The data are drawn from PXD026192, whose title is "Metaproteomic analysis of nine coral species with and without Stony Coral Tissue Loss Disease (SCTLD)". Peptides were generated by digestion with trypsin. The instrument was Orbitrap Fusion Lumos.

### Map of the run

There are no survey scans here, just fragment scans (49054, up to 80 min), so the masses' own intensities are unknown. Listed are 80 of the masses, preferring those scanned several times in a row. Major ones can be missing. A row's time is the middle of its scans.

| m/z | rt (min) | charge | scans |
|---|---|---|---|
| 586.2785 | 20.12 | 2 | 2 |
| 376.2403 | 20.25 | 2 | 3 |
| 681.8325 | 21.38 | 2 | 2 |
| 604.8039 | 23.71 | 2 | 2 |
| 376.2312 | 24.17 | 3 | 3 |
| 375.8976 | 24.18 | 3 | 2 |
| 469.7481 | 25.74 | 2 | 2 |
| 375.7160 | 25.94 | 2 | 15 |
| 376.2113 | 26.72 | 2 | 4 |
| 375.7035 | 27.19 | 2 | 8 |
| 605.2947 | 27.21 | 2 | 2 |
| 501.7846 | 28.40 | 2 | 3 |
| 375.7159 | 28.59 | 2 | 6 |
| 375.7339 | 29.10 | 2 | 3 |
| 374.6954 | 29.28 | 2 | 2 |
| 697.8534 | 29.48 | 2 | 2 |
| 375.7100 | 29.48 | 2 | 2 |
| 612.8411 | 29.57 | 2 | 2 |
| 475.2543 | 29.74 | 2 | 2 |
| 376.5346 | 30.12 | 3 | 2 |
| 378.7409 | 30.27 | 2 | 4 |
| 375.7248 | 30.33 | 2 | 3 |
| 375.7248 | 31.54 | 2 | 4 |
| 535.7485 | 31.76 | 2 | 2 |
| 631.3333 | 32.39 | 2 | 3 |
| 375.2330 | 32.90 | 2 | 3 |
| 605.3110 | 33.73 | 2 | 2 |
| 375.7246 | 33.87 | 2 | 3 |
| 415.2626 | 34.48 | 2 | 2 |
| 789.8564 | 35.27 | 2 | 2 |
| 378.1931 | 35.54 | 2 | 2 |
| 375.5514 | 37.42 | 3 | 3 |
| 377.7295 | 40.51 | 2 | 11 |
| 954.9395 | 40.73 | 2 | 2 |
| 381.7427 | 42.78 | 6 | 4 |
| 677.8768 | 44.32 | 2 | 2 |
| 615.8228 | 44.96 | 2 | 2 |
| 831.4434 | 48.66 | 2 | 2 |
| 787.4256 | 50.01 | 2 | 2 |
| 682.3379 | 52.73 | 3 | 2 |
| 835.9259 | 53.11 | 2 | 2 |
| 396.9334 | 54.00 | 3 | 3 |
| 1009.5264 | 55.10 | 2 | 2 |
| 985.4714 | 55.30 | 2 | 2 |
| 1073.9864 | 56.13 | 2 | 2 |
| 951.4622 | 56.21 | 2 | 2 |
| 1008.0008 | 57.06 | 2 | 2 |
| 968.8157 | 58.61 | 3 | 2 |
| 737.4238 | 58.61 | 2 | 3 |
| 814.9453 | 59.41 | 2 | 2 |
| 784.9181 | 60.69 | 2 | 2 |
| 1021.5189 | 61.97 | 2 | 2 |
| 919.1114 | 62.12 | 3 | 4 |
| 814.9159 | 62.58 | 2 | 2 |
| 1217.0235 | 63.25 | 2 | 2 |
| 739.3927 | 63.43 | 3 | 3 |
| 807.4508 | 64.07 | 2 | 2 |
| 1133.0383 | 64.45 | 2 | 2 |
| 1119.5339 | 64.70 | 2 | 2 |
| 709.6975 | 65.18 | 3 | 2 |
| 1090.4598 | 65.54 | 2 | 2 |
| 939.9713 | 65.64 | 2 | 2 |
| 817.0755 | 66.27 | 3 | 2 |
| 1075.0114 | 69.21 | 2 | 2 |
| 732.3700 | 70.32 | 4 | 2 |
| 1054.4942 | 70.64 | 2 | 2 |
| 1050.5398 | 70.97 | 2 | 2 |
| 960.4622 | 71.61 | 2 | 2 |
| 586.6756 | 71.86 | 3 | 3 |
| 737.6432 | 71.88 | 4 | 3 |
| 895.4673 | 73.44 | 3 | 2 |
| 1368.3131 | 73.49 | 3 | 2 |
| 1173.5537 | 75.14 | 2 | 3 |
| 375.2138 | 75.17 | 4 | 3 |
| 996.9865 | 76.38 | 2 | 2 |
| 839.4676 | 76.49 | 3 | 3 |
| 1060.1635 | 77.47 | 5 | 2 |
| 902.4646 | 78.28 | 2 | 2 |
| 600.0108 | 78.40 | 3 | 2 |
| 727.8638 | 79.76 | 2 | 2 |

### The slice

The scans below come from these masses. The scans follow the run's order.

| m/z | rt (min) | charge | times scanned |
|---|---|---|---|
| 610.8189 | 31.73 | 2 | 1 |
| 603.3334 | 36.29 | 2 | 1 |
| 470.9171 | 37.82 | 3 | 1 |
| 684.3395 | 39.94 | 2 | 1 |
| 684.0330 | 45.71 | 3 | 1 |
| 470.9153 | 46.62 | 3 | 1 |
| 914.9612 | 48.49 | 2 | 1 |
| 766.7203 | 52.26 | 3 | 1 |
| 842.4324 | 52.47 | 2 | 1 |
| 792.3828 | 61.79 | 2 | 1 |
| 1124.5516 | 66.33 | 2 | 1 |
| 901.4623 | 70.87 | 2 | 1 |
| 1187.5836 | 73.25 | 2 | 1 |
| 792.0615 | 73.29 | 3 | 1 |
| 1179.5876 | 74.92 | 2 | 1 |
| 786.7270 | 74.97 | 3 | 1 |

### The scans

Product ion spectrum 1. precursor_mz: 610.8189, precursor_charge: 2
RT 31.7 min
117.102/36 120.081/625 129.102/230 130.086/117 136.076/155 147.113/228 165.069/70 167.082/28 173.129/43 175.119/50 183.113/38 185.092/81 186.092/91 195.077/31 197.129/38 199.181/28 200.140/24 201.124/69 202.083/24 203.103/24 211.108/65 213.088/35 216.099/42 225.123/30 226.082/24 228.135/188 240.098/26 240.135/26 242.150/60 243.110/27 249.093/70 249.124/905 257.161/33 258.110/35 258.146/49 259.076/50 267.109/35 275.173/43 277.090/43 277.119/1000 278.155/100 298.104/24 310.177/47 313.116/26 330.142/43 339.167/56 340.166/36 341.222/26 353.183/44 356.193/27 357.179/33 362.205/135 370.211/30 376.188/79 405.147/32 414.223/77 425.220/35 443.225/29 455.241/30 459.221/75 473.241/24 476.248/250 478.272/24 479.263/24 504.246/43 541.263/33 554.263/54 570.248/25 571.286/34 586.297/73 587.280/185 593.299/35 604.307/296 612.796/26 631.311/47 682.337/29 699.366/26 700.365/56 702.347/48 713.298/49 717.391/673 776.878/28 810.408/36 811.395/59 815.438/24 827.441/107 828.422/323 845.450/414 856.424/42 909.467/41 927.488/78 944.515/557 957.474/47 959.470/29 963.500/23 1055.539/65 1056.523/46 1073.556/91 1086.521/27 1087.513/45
Putative peptide: FEVQLQNSQK [99%]
Peak assignments: [(120.08, "imm. F"), (129.10, "y_1-H2O"), (130.09, "y_1-NH3"), (147.11, "y_1"), (200.14, "int. VQ-CO"), (202.08, "int. NS"), (216.10, "int. SQ"), (228.14, "int. VQ"), (242.15, "int. QL"), (243.11, "int. QN"), (249.12, "a_2"), (257.16, "y_2-H2O"), (258.15, "y_2-NH3"), (275.17, "y_2"), (277.12, "b_2"), (330.14, "int. QNS"), (339.17, "int. EVQ-H2O"), (341.22, "int. VQL"), (356.19, "int. LQN"), (357.18, "int. EVQ"), (362.21, "y_3"), (370.21, "int. QLQ"), (376.19, "b_3"), (414.22, "y_7-H2O²⁺"), (443.23, "int. LQNS"), (459.22, "y_4-NH3"), (476.25, "y_4"), (504.25, "b_4"), (586.30, "y_5-H2O"), (587.28, "y_5-NH3"), (604.31, "y_5"), (700.37, "y_6-NH3"), (717.39, "y_6"), (827.44, "y_7-H2O"), (828.42, "y_7-NH3"), (845.45, "y_7"), (927.49, "y_8-NH3"), (944.52, "y_8"), (1056.52, "b_9-H2O"), (1073.56, "y_9")]

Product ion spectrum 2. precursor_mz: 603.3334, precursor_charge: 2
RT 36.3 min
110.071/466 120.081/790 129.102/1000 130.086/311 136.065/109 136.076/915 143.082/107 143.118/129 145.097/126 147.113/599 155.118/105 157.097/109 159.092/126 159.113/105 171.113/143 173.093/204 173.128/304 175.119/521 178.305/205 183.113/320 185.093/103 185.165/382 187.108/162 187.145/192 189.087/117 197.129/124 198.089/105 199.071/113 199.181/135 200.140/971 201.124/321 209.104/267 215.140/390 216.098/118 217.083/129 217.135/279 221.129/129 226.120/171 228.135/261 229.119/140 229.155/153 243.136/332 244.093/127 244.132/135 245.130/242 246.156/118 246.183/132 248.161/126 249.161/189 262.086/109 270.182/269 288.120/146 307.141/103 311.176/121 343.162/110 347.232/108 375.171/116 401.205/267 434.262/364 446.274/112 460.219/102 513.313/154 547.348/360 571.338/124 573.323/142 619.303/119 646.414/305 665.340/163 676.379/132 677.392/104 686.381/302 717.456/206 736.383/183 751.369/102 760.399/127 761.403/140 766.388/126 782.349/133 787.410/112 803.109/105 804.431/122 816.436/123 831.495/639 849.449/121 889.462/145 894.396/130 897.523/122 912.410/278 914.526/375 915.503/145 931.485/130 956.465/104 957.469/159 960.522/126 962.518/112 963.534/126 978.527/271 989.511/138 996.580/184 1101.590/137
Putative peptide: NLM[+15.9949]NAVISTVK [99%]
Peak assignments: [(129.10, "y_1-H2O"), (130.09, "y_1-NH3"), (147.11, "y_1"), (200.14, "a_2"), (228.14, "b_2"), (229.16, "y_2-NH3"), (246.18, "y_2"), (347.23, "y_3"), (375.17, "b_3"), (434.26, "y_4"), (547.35, "y_5"), (571.34, "parent-CH4SO²⁺"), (646.41, "y_6"), (717.46, "y_7"), (831.50, "y_8"), (960.52, "y_9-H2O"), (978.53, "y_9")]

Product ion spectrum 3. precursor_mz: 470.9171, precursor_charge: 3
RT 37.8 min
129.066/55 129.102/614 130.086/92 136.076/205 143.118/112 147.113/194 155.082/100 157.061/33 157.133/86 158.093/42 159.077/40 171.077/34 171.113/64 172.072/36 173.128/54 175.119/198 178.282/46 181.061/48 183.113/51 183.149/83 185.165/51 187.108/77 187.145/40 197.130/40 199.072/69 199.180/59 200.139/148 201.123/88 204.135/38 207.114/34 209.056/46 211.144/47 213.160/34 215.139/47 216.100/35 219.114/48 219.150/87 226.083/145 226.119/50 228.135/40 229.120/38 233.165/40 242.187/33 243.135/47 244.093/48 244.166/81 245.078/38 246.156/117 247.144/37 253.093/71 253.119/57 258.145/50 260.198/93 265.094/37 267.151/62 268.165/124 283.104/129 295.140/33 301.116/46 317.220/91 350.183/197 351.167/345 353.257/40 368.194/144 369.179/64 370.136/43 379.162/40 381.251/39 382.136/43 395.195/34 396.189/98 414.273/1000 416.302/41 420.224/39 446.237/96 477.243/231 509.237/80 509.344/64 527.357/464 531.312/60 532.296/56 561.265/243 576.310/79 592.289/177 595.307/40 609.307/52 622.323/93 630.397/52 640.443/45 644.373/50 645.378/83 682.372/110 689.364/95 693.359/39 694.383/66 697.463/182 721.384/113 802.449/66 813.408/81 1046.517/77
Putative peptide: KVHDEIKDAEAR [90%]
Peak assignments: [(158.09, "y_1-NH3"), (175.12, "y_1"), (211.14, "b_2-NH3"), (246.16, "y_2"), (395.20, "y_10³⁺"), (446.24, "y_4"), (561.27, "y_5"), (592.29, "y_10²⁺"), (609.31, "b_5"), (689.36, "y_6"), (802.45, "y_7"), (1046.52, "y_9")]

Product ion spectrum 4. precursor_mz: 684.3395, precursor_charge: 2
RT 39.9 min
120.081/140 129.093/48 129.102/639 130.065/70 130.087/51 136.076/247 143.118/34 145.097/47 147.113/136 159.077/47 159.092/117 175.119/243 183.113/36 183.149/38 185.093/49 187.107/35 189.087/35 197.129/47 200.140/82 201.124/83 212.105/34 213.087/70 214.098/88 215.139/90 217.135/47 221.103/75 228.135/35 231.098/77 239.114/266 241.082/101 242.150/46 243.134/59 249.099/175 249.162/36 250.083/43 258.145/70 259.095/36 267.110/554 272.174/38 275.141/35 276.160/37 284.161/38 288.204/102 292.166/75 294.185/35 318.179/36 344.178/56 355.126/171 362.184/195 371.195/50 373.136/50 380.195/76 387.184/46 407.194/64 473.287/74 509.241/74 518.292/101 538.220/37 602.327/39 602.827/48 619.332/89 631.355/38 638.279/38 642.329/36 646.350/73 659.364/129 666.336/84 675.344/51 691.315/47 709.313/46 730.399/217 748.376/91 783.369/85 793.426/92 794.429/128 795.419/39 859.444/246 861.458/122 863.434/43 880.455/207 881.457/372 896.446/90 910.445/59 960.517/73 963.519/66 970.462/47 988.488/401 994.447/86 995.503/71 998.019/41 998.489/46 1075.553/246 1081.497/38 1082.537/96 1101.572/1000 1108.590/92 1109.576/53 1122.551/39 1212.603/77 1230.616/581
Putative peptide: HELEEAWANLR [99%]
Peak assignments: [(159.09, "imm. W"), (175.12, "y_1"), (200.14, "int. NL-CO"), (215.14, "int. EL-CO"), (228.14, "int. NL"), (231.10, "int. EE-CO"), (239.11, "a_2"), (241.08, "int. EE-H2O"), (243.13, "int. EL"), (249.10, "b_2-H2O"), (259.10, "int. EE"), (267.11, "b_2"), (288.20, "y_2"), (362.18, "b_3-H2O"), (380.20, "b_3"), (473.29, "y_4"), (509.24, "b_4"), (638.28, "b_5"), (659.36, "y_5"), (709.31, "b_6"), (730.40, "y_6"), (859.44, "y_7"), (988.49, "y_8"), (1101.57, "y_9"), (1212.60, "y_10-H2O"), (1230.62, "y_10")]

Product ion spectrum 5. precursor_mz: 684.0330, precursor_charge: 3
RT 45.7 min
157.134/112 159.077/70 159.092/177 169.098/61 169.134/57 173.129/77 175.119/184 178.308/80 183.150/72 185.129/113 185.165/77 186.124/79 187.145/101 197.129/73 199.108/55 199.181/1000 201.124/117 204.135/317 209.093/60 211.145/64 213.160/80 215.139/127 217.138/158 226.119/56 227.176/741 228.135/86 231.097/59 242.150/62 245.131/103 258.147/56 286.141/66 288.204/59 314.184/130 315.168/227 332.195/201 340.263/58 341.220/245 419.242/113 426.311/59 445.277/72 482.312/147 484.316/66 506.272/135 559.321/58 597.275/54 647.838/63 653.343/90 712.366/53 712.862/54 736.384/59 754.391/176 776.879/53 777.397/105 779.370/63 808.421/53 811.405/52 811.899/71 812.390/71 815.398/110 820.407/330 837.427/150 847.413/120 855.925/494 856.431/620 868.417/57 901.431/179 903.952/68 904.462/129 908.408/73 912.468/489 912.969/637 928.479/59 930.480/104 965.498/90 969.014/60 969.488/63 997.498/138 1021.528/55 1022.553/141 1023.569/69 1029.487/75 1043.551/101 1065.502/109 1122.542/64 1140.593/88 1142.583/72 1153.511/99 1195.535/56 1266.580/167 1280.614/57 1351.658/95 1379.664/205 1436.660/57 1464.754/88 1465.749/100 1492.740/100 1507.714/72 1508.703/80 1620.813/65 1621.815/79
Putative peptide: LLIASEETYRDLSNIQGK [99%]
Peak assignments: [(186.12, "y_2-H2O"), (199.18, "a_2"), (204.14, "y_2"), (227.18, "b_2"), (314.18, "y_3-H2O"), (315.17, "y_3-NH3"), (332.20, "y_3"), (340.26, "b_3"), (445.28, "y_4"), (559.32, "y_5"), (647.84, "y_11²⁺"), (712.37, "y_12²⁺"), (712.86, "y_12²⁺ iso1"), (776.88, "y_13²⁺"), (811.41, "y_14-H2O²⁺"), (811.90, "y_14-NH3²⁺"), (820.41, "y_14²⁺"), (847.41, "y_15-NH3²⁺"), (855.93, "y_15²⁺"), (856.43, "y_15²⁺ iso1"), (903.95, "y_16-NH3²⁺"), (904.46, "y_16-NH3²⁺ iso1"), (912.47, "y_16²⁺"), (912.97, "y_16²⁺ iso1"), (969.01, "y_17²⁺"), (1621.82, "y_14-H2O")]

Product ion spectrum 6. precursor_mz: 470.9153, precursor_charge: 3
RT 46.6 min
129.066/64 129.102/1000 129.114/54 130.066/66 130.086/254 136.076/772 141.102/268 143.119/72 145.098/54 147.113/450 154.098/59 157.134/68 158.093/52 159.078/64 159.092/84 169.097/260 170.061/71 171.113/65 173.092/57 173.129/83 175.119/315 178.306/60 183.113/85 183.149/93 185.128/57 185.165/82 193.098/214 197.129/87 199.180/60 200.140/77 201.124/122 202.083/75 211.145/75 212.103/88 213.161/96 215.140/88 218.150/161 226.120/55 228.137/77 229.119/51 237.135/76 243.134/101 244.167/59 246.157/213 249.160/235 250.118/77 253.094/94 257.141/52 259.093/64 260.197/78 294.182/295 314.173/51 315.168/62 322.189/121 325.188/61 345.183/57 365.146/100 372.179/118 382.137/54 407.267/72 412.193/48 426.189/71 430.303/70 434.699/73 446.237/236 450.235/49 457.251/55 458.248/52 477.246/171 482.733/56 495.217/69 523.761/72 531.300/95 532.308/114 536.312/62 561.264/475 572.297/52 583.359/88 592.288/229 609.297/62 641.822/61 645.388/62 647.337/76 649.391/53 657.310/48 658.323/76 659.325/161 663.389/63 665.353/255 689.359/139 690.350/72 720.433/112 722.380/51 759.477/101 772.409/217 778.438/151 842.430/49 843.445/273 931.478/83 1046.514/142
The same precursor as scan 3, but 9 min later. Shared peaks include that scan's b_5, y_1, y_2, y_4, y_5, y_6, y_9 and y_10²⁺.
Putative peptide: KVHDEIKDAEAR [99%]
Peak assignments: [(129.11, "imm. R"), (158.09, "y_1-NH3"), (175.12, "y_1"), (211.15, "b_2-NH3"), (246.16, "y_2"), (345.18, "y_6²⁺"), (446.24, "y_4"), (523.76, "y_9²⁺"), (561.26, "y_5"), (592.29, "y_10²⁺"), (609.30, "b_5"), (641.82, "y_11²⁺"), (689.36, "y_6"), (722.38, "b_6"), (931.48, "y_8"), (1046.51, "y_9")]

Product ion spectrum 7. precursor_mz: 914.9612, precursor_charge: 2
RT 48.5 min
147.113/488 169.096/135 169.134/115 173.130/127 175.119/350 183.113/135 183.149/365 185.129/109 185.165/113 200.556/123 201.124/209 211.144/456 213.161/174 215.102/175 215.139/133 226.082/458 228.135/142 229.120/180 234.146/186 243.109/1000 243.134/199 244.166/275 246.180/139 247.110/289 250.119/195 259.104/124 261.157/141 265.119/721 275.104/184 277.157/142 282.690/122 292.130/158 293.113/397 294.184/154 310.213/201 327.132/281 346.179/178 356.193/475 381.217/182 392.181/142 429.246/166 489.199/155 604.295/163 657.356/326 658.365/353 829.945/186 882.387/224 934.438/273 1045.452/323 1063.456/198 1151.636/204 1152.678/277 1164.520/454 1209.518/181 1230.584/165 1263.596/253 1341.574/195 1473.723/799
Putative peptide: NQLPLVTEFNDENAPK [99%]
Peak assignments: [(147.11, "y_1"), (226.08, "b_2-NH3"), (243.11, "b_2"), (244.17, "y_2"), (310.21, "int. PLV"), (356.19, "b_3"), (429.25, "y_4"), (1045.45, "y_9-H2O"), (1164.52, "y_10"), (1263.60, "y_11"), (1473.72, "y_13")]

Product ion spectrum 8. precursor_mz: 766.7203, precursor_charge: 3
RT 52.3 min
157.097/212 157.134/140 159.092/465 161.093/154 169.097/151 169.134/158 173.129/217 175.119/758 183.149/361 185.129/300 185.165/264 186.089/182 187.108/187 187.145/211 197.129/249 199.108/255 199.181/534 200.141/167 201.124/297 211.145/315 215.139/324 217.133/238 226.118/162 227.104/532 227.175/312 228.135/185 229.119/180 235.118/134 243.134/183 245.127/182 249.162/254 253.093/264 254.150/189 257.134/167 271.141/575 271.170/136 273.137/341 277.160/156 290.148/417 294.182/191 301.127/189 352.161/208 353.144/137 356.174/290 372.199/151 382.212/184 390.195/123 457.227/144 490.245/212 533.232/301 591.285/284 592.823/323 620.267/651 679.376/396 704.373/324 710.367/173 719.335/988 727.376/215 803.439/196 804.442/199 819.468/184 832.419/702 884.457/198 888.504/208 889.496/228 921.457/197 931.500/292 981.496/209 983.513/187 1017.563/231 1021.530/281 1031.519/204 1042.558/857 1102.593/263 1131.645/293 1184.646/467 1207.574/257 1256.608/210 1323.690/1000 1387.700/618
Putative peptide: GVNWVAFHPTM[+15.9949]PLIVSGADDR [99%]
Peak assignments: [(157.10, "b_2"), (159.09, "imm. W"), (175.12, "y_1"), (271.14, "b_3"), (290.15, "y_2"), (356.17, "int. AFH"), (457.23, "b_4"), (533.23, "y_5"), (620.27, "y_6"), (719.34, "y_7"), (832.42, "y_8"), (921.46, "y_17²⁺"), (1042.56, "y_10"), (1256.61, "b_11"), (1323.69, "y_13-CH4SO"), (1387.70, "y_13")]

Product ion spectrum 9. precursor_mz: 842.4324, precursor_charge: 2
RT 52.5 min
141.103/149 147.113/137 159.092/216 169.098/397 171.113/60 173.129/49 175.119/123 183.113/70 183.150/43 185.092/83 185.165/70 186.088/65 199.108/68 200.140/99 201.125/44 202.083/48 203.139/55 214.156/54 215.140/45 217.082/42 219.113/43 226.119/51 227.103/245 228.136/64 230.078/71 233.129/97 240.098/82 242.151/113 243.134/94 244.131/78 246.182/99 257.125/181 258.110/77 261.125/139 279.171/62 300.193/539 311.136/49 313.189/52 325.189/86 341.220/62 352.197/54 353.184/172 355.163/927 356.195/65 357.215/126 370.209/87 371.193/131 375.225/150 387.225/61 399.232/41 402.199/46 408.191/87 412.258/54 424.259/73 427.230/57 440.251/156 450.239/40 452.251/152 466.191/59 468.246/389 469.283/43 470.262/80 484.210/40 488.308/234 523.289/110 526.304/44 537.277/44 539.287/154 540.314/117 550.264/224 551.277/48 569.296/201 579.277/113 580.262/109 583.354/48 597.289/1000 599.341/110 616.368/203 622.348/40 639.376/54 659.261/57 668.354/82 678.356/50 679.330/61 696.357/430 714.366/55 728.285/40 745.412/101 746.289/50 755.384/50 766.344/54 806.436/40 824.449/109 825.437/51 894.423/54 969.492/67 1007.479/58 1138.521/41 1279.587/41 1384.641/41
Putative peptide: QGAIVAVTGDGVNDSPAL [99%]
Peak assignments: [(186.09, "b_2"), (203.14, "y_2"), (240.10, "b_3-NH3"), (257.13, "b_3"), (300.19, "y_3"), (352.20, "b_4-H2O"), (353.18, "b_4-NH3"), (370.21, "b_4"), (387.23, "y_4"), (452.25, "b_5-NH3"), (469.28, "b_5"), (523.29, "b_6-NH3"), (540.31, "b_6"), (622.35, "b_7-NH3"), (639.38, "b_7"), (969.49, "b_11")]

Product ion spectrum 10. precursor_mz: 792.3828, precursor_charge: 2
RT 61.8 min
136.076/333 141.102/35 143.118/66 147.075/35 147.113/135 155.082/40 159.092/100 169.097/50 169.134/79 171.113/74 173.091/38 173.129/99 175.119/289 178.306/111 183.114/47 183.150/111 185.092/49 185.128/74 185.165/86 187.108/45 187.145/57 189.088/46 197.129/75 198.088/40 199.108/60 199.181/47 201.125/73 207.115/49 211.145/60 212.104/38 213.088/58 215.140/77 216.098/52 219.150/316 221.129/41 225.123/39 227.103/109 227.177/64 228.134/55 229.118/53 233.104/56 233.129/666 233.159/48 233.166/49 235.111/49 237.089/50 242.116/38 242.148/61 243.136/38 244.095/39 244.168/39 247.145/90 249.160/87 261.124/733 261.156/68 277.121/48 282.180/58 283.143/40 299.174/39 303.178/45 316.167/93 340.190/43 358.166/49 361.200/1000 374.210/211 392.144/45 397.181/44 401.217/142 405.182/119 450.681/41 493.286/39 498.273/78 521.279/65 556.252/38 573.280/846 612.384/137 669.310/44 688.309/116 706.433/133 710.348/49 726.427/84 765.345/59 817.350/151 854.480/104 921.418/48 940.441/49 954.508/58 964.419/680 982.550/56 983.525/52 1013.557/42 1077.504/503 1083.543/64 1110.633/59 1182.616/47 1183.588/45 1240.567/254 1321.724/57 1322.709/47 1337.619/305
Putative peptide: FVPYIFEDPDWR [99%]
Peak assignments: [(136.08, "imm. Y"), (159.09, "imm. W"), (169.13, "int. VP-CO"), (175.12, "y_1"), (185.09, "int. DP-CO"), (197.13, "int. VP"), (213.09, "int. DP"), (219.15, "a_2"), (233.13, "int. PY-CO"), (247.15, "b_2"), (261.12, "int. PY"), (277.12, "int. FE"), (361.20, "y_2"), (374.21, "int. PYI"), (392.14, "int. FED"), (521.28, "int. PYIF"), (556.25, "y_4-NH3"), (573.28, "y_4"), (669.31, "y_10²⁺"), (688.31, "y_5"), (765.35, "int. PYIFED"), (817.35, "y_6"), (964.42, "y_7"), (1077.50, "y_8"), (1240.57, "y_9"), (1337.62, "y_10")]

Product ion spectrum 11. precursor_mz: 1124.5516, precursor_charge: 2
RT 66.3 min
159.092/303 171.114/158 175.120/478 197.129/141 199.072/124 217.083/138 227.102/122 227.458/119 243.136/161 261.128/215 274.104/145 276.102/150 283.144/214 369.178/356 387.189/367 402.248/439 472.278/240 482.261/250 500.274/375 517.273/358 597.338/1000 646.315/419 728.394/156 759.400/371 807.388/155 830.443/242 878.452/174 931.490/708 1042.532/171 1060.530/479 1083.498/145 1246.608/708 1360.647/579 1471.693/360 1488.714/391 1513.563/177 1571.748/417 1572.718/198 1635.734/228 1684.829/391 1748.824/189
Putative peptide: LGSEILM[+15.9949]QNWETALEDLNR [99%]
Peak assignments: [(159.09, "imm. W"), (171.11, "b_2"), (175.12, "y_1"), (199.07, "int. SE-H2O"), (217.08, "int. SE"), (243.14, "int. EI"), (261.13, "int. LM[+15.9949]"), (274.10, "int. GSE"), (276.10, "int. M[+15.9949]Q"), (369.18, "b_4-H2O"), (387.19, "b_4"), (402.25, "y_3"), (472.28, "a_5"), (482.26, "b_5-H2O"), (500.27, "b_5"), (517.27, "y_4"), (646.32, "y_5"), (759.40, "y_6"), (830.44, "y_7"), (931.49, "y_8"), (1042.53, "y_9-H2O"), (1060.53, "y_9"), (1246.61, "y_10"), (1360.65, "y_11"), (1471.69, "b_13-H2O"), (1488.71, "y_12"), (1571.75, "y_13-CH4SO"), (1635.73, "y_13"), (1684.83, "y_14-CH4SO"), (1748.82, "y_14")]

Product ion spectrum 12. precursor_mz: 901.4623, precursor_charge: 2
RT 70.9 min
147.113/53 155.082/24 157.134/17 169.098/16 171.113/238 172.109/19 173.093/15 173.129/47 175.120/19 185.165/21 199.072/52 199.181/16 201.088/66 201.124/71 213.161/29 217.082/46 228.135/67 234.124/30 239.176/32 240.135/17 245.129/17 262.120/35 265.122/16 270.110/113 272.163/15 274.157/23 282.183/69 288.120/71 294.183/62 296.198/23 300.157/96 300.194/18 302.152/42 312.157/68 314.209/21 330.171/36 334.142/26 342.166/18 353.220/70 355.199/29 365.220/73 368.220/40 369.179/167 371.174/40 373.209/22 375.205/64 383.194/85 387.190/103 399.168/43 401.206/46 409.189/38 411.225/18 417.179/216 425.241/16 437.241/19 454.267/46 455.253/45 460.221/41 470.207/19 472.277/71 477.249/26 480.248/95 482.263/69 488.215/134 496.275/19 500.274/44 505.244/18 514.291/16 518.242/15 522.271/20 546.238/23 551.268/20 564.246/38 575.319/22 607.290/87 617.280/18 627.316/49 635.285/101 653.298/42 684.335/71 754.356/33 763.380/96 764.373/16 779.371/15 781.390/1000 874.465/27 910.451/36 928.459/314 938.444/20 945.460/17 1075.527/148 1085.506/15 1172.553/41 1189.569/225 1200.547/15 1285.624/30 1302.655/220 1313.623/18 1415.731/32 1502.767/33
Putative peptide: VAESILNFFPGFDAFK [99%]
Peak assignments: [(147.11, "y_1"), (155.08, "int. PG"), (171.11, "b_2"), (173.09, "int. AE-CO"), (173.13, "int. SI-CO"), (199.07, "int. ES-H2O"), (201.09, "int. AE"), (201.12, "int. SI"), (217.08, "int. ES"), (228.14, "int. LN"), (234.12, "int. NF-CO"), (245.13, "int. FP"), (262.12, "int. NF"), (270.11, "int. AES-H2O"), (272.16, "a_3"), (288.12, "int. AES"), (294.18, "y_2"), (296.20, "int. SIL-H2O"), (300.16, "b_3"), (302.15, "int. FPG"), (314.21, "int. SIL"), (334.14, "int. FDA"), (365.22, "y_3"), (369.18, "b_4-H2O"), (375.21, "int. LNF"), (387.19, "b_4"), (401.21, "int. AESI"), (409.19, "int. NFF"), (417.18, "int. PGFD"), (472.28, "a_5"), (480.25, "y_4"), (482.26, "b_5-H2O"), (488.22, "int. PGFDA"), (500.27, "b_5"), (522.27, "int. LNFF"), (627.32, "y_5"), (635.29, "int. PGFDAF"), (684.34, "y_6"), (763.38, "y_7-H2O"), (764.37, "y_7-NH3"), (781.39, "y_7"), (874.47, "b_8"), (910.45, "y_8-H2O"), (928.46, "y_8"), (1075.53, "y_9"), (1172.55, "y_10-NH3"), (1189.57, "y_10"), (1285.62, "y_11-NH3"), (1302.66, "y_11"), (1415.73, "y_12"), (1502.77, "y_13")]

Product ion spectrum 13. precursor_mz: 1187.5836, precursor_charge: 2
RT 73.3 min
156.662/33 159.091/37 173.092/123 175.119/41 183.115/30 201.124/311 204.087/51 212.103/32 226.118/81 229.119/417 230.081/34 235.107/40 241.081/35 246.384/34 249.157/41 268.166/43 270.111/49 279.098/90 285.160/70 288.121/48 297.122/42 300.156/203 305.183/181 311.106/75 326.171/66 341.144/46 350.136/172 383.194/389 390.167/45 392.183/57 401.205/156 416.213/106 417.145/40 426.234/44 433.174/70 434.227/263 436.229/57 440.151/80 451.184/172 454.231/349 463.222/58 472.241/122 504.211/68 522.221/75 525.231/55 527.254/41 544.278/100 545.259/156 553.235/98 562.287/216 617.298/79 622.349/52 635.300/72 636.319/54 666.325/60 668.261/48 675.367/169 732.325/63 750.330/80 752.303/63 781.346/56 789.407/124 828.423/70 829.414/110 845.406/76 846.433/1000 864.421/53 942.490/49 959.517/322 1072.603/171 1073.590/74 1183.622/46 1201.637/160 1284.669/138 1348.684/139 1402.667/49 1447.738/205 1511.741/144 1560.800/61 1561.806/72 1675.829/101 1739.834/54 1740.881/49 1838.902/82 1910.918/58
Putative peptide: DLATAYDIYM[+15.9949]ELLGNLQEGTK [99%]
Peak assignments: [(173.09, "int. AT"), (201.12, "a_2"), (229.12, "b_2"), (235.11, "int. AY"), (270.11, "int. EGT-H2O"), (279.10, "int. YD"), (288.12, "int. EGT"), (300.16, "b_3"), (305.18, "y_3"), (311.11, "int. YM[+15.9949]"), (350.14, "int. AYD"), (383.19, "b_4-H2O"), (390.17, "int. M[+15.9949]EL"), (392.18, "int. YDI"), (401.21, "b_4"), (416.21, "y_4-H2O"), (434.23, "y_4"), (440.15, "int. YM[+15.9949]E"), (451.18, "int. TAYD"), (454.23, "b_5-H2O"), (463.22, "int. AYDI"), (472.24, "b_5"), (544.28, "y_5-H2O"), (545.26, "y_5-NH3"), (553.24, "int. IYM[+15.9949]E"), (562.29, "y_5"), (617.30, "b_6-H2O"), (635.30, "b_6"), (666.33, "y_12-NH3²⁺"), (675.37, "y_6"), (732.33, "b_7-H2O"), (750.33, "b_7"), (789.41, "y_7"), (828.42, "y_8-H2O"), (829.41, "y_8-NH3"), (845.41, "b_8-H2O"), (846.43, "y_8"), (942.49, "y_9-NH3"), (959.52, "y_9"), (1072.60, "y_10"), (1183.62, "y_11-H2O"), (1201.64, "y_11"), (1348.68, "y_12"), (1447.74, "y_13-CH4SO"), (1511.74, "y_13"), (1739.83, "y_15")]

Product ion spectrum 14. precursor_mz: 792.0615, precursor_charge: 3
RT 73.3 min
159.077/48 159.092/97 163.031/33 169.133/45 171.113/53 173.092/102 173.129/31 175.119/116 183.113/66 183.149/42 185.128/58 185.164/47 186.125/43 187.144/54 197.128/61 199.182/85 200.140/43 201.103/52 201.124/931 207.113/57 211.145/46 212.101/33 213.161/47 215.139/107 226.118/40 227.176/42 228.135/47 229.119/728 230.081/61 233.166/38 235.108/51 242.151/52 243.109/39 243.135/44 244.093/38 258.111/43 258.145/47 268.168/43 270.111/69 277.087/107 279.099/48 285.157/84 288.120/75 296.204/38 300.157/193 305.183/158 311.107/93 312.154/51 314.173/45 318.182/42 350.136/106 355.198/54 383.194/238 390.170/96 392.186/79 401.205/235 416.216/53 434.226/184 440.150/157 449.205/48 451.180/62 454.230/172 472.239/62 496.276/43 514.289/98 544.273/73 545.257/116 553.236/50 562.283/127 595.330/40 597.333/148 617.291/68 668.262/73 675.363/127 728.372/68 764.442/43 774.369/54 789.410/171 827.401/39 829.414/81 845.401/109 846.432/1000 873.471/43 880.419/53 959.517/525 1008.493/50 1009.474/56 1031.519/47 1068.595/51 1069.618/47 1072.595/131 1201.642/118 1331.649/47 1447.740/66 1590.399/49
Same neutral mass as scan 13, at another charge and at about the same time. Recurring here: scan 13's y_4, y_5, y_6, y_7, y_8, y_9, y_10 and y_11.
Putative peptide: DLATAYDIYM[+15.9949]ELLGNLQEGTK [90%]
Peak assignments: [(159.08, "int. GT"), (171.11, "int. LG"), (173.09, "int. AT"), (185.13, "int. LA"), (199.18, "int. LL-CO"), (200.14, "int. NL-CO"), (201.12, "a_2"), (207.11, "int. AY-CO"), (215.14, "int. EL-CO"), (227.18, "int. LL"), (228.14, "int. NL"), (229.12, "b_2"), (235.11, "int. AY"), (242.15, "int. LQ"), (243.14, "int. EL"), (258.11, "int. QE"), (270.11, "int. EGT-H2O"), (277.09, "int. M[+15.9949]E"), (279.10, "int. YD"), (285.16, "int. LGN"), (288.12, "int. EGT"), (300.16, "b_3"), (305.18, "y_3"), (311.11, "int. YM[+15.9949]"), (350.14, "int. AYD"), (383.19, "b_4-H2O"), (390.17, "int. M[+15.9949]EL"), (401.21, "b_4"), (416.22, "y_4-H2O"), (434.23, "y_4"), (440.15, "int. YM[+15.9949]E"), (451.18, "int. TAYD"), (454.23, "b_5-H2O"), (472.24, "b_5"), (544.27, "y_5-H2O"), (545.26, "y_5-NH3"), (553.24, "int. IYM[+15.9949]E"), (562.28, "y_5"), (617.29, "b_6-H2O"), (675.36, "y_6"), (789.41, "y_7"), (829.41, "y_8-NH3"), (845.40, "b_8-H2O"), (846.43, "y_8"), (959.52, "y_9"), (1072.60, "y_10"), (1201.64, "y_11"), (1331.65, "y_12-NH3"), (1447.74, "y_13-CH4SO")]

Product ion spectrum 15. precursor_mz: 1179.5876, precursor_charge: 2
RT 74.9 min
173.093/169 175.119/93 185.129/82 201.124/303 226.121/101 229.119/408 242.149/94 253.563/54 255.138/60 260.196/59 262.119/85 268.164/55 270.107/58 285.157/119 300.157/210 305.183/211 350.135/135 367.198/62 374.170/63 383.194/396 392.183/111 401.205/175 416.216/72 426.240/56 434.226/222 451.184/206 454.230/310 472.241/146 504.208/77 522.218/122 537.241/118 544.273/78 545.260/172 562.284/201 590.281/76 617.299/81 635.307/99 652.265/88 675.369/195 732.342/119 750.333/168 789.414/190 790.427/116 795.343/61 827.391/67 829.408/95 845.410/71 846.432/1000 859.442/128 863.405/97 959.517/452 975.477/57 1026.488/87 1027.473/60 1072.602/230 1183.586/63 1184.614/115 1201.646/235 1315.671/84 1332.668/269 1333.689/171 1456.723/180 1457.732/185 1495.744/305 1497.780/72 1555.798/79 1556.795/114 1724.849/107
Compared with scan 13, this peptide measures about 15.99 Da lighter. Recurring here: scan 13's y_4, y_5, y_6, y_7, y_8, y_9, y_10 and y_11. Moved by the same mass: scan 13's y_13 to 1495.74.
Putative peptide: DLATAYDIYMELLGNLQEGTK [99%]
Peak assignments: [(173.09, "int. AT"), (185.13, "int. LA"), (201.12, "a_2"), (229.12, "b_2"), (242.15, "int. LQ"), (285.16, "int. LGN"), (300.16, "b_3"), (305.18, "y_3"), (350.14, "int. AYD"), (383.19, "b_4-H2O"), (392.18, "int. YDI"), (401.21, "b_4"), (416.22, "y_4-H2O"), (434.23, "y_4"), (451.18, "int. TAYD"), (454.23, "b_5-H2O"), (472.24, "b_5"), (537.24, "int. IYME"), (544.27, "y_5-H2O"), (545.26, "y_5-NH3"), (562.28, "y_5"), (617.30, "b_6-H2O"), (635.31, "b_6"), (675.37, "y_6"), (750.33, "b_7"), (789.41, "y_7"), (829.41, "y_8-NH3"), (845.41, "b_8-H2O"), (846.43, "y_8"), (863.41, "b_8"), (959.52, "y_9"), (1026.49, "b_9"), (1072.60, "y_10"), (1184.61, "y_11-NH3"), (1201.65, "y_11"), (1315.67, "y_12-NH3"), (1495.74, "y_13")]

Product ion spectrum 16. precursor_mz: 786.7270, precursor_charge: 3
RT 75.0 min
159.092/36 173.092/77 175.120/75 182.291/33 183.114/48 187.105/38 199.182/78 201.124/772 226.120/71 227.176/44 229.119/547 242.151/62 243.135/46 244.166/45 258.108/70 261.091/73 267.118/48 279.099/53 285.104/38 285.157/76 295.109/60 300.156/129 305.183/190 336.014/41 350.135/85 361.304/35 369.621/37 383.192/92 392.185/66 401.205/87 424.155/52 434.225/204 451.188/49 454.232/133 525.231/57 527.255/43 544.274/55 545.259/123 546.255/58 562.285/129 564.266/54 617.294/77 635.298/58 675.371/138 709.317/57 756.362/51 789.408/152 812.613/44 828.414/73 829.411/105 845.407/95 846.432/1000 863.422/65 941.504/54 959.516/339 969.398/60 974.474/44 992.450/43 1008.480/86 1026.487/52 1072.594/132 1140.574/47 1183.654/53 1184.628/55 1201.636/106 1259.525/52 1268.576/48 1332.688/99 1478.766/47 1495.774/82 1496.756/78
Same neutral mass as scan 15, at another charge and at about the same time. Shared peaks include scan 15's y_5, y_6, y_7, y_8, y_9, y_10, y_11 and y_13.
Putative peptide: DLATAYDIYMELLGNLQEGTK [99%]
Peak assignments: [(173.09, "int. AT"), (199.18, "int. LL-CO"), (201.12, "a_2"), (227.18, "int. LL"), (229.12, "b_2"), (242.15, "int. LQ"), (243.14, "int. EL"), (258.11, "int. QE"), (261.09, "int. ME"), (267.12, "int. YM-CO"), (279.10, "int. YD"), (285.16, "int. LGN"), (295.11, "int. YM"), (300.16, "b_3"), (305.18, "y_3"), (350.14, "int. AYD"), (383.19, "b_4-H2O"), (392.19, "int. YDI"), (401.21, "b_4"), (424.16, "int. YME"), (434.23, "y_4"), (454.23, "b_5-H2O"), (544.27, "y_5-H2O"), (545.26, "y_5-NH3"), (562.29, "y_5"), (617.29, "b_6-H2O"), (635.30, "b_6"), (675.37, "y_6"), (789.41, "y_7"), (828.41, "y_8-H2O"), (829.41, "y_8-NH3"), (845.41, "b_8-H2O"), (846.43, "y_8"), (863.42, "b_8"), (941.50, "y_9-H2O"), (959.52, "y_9"), (1008.48, "b_9-H2O"), (1026.49, "b_9"), (1072.59, "y_10"), (1183.65, "y_11-H2O"), (1184.63, "y_11-NH3"), (1201.64, "y_11"), (1268.58, "b_11-H2O"), (1332.69, "y_12"), (1495.77, "y_13")]

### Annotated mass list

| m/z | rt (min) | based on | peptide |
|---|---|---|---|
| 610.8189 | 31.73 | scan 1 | FEVQLQNSQK |
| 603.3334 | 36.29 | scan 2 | NLM[+15.9949]NAVISTVK |
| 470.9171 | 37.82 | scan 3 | KVHDEIKDAEAR |
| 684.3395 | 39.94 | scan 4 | HELEEAWANLR |
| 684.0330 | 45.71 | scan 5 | LLIASEETYRDLSNIQGK |
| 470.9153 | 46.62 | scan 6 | KVHDEIKDAEAR |
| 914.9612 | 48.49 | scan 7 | NQLPLVTEFNDENAPK |
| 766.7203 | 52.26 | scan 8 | GVNWVAFHPTM[+15.9949]PLIVSGADDR |
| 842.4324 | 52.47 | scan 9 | QGAIVAVTGDGVNDSPAL |
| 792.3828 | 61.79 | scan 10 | FVPYIFEDPDWR |
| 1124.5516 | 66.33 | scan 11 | LGSEILM[+15.9949]QNWETALEDLNR |
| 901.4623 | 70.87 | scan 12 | VAESILNFFPGFDAFK |
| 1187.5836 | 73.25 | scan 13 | DLATAYDIYM[+15.9949]ELLGNLQEGTK |
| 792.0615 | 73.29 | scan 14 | DLATAYDIYM[+15.9949]ELLGNLQEGTK |
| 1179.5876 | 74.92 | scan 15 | DLATAYDIYMELLGNLQEGTK |
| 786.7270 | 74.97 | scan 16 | DLATAYDIYMELLGNLQEGTK |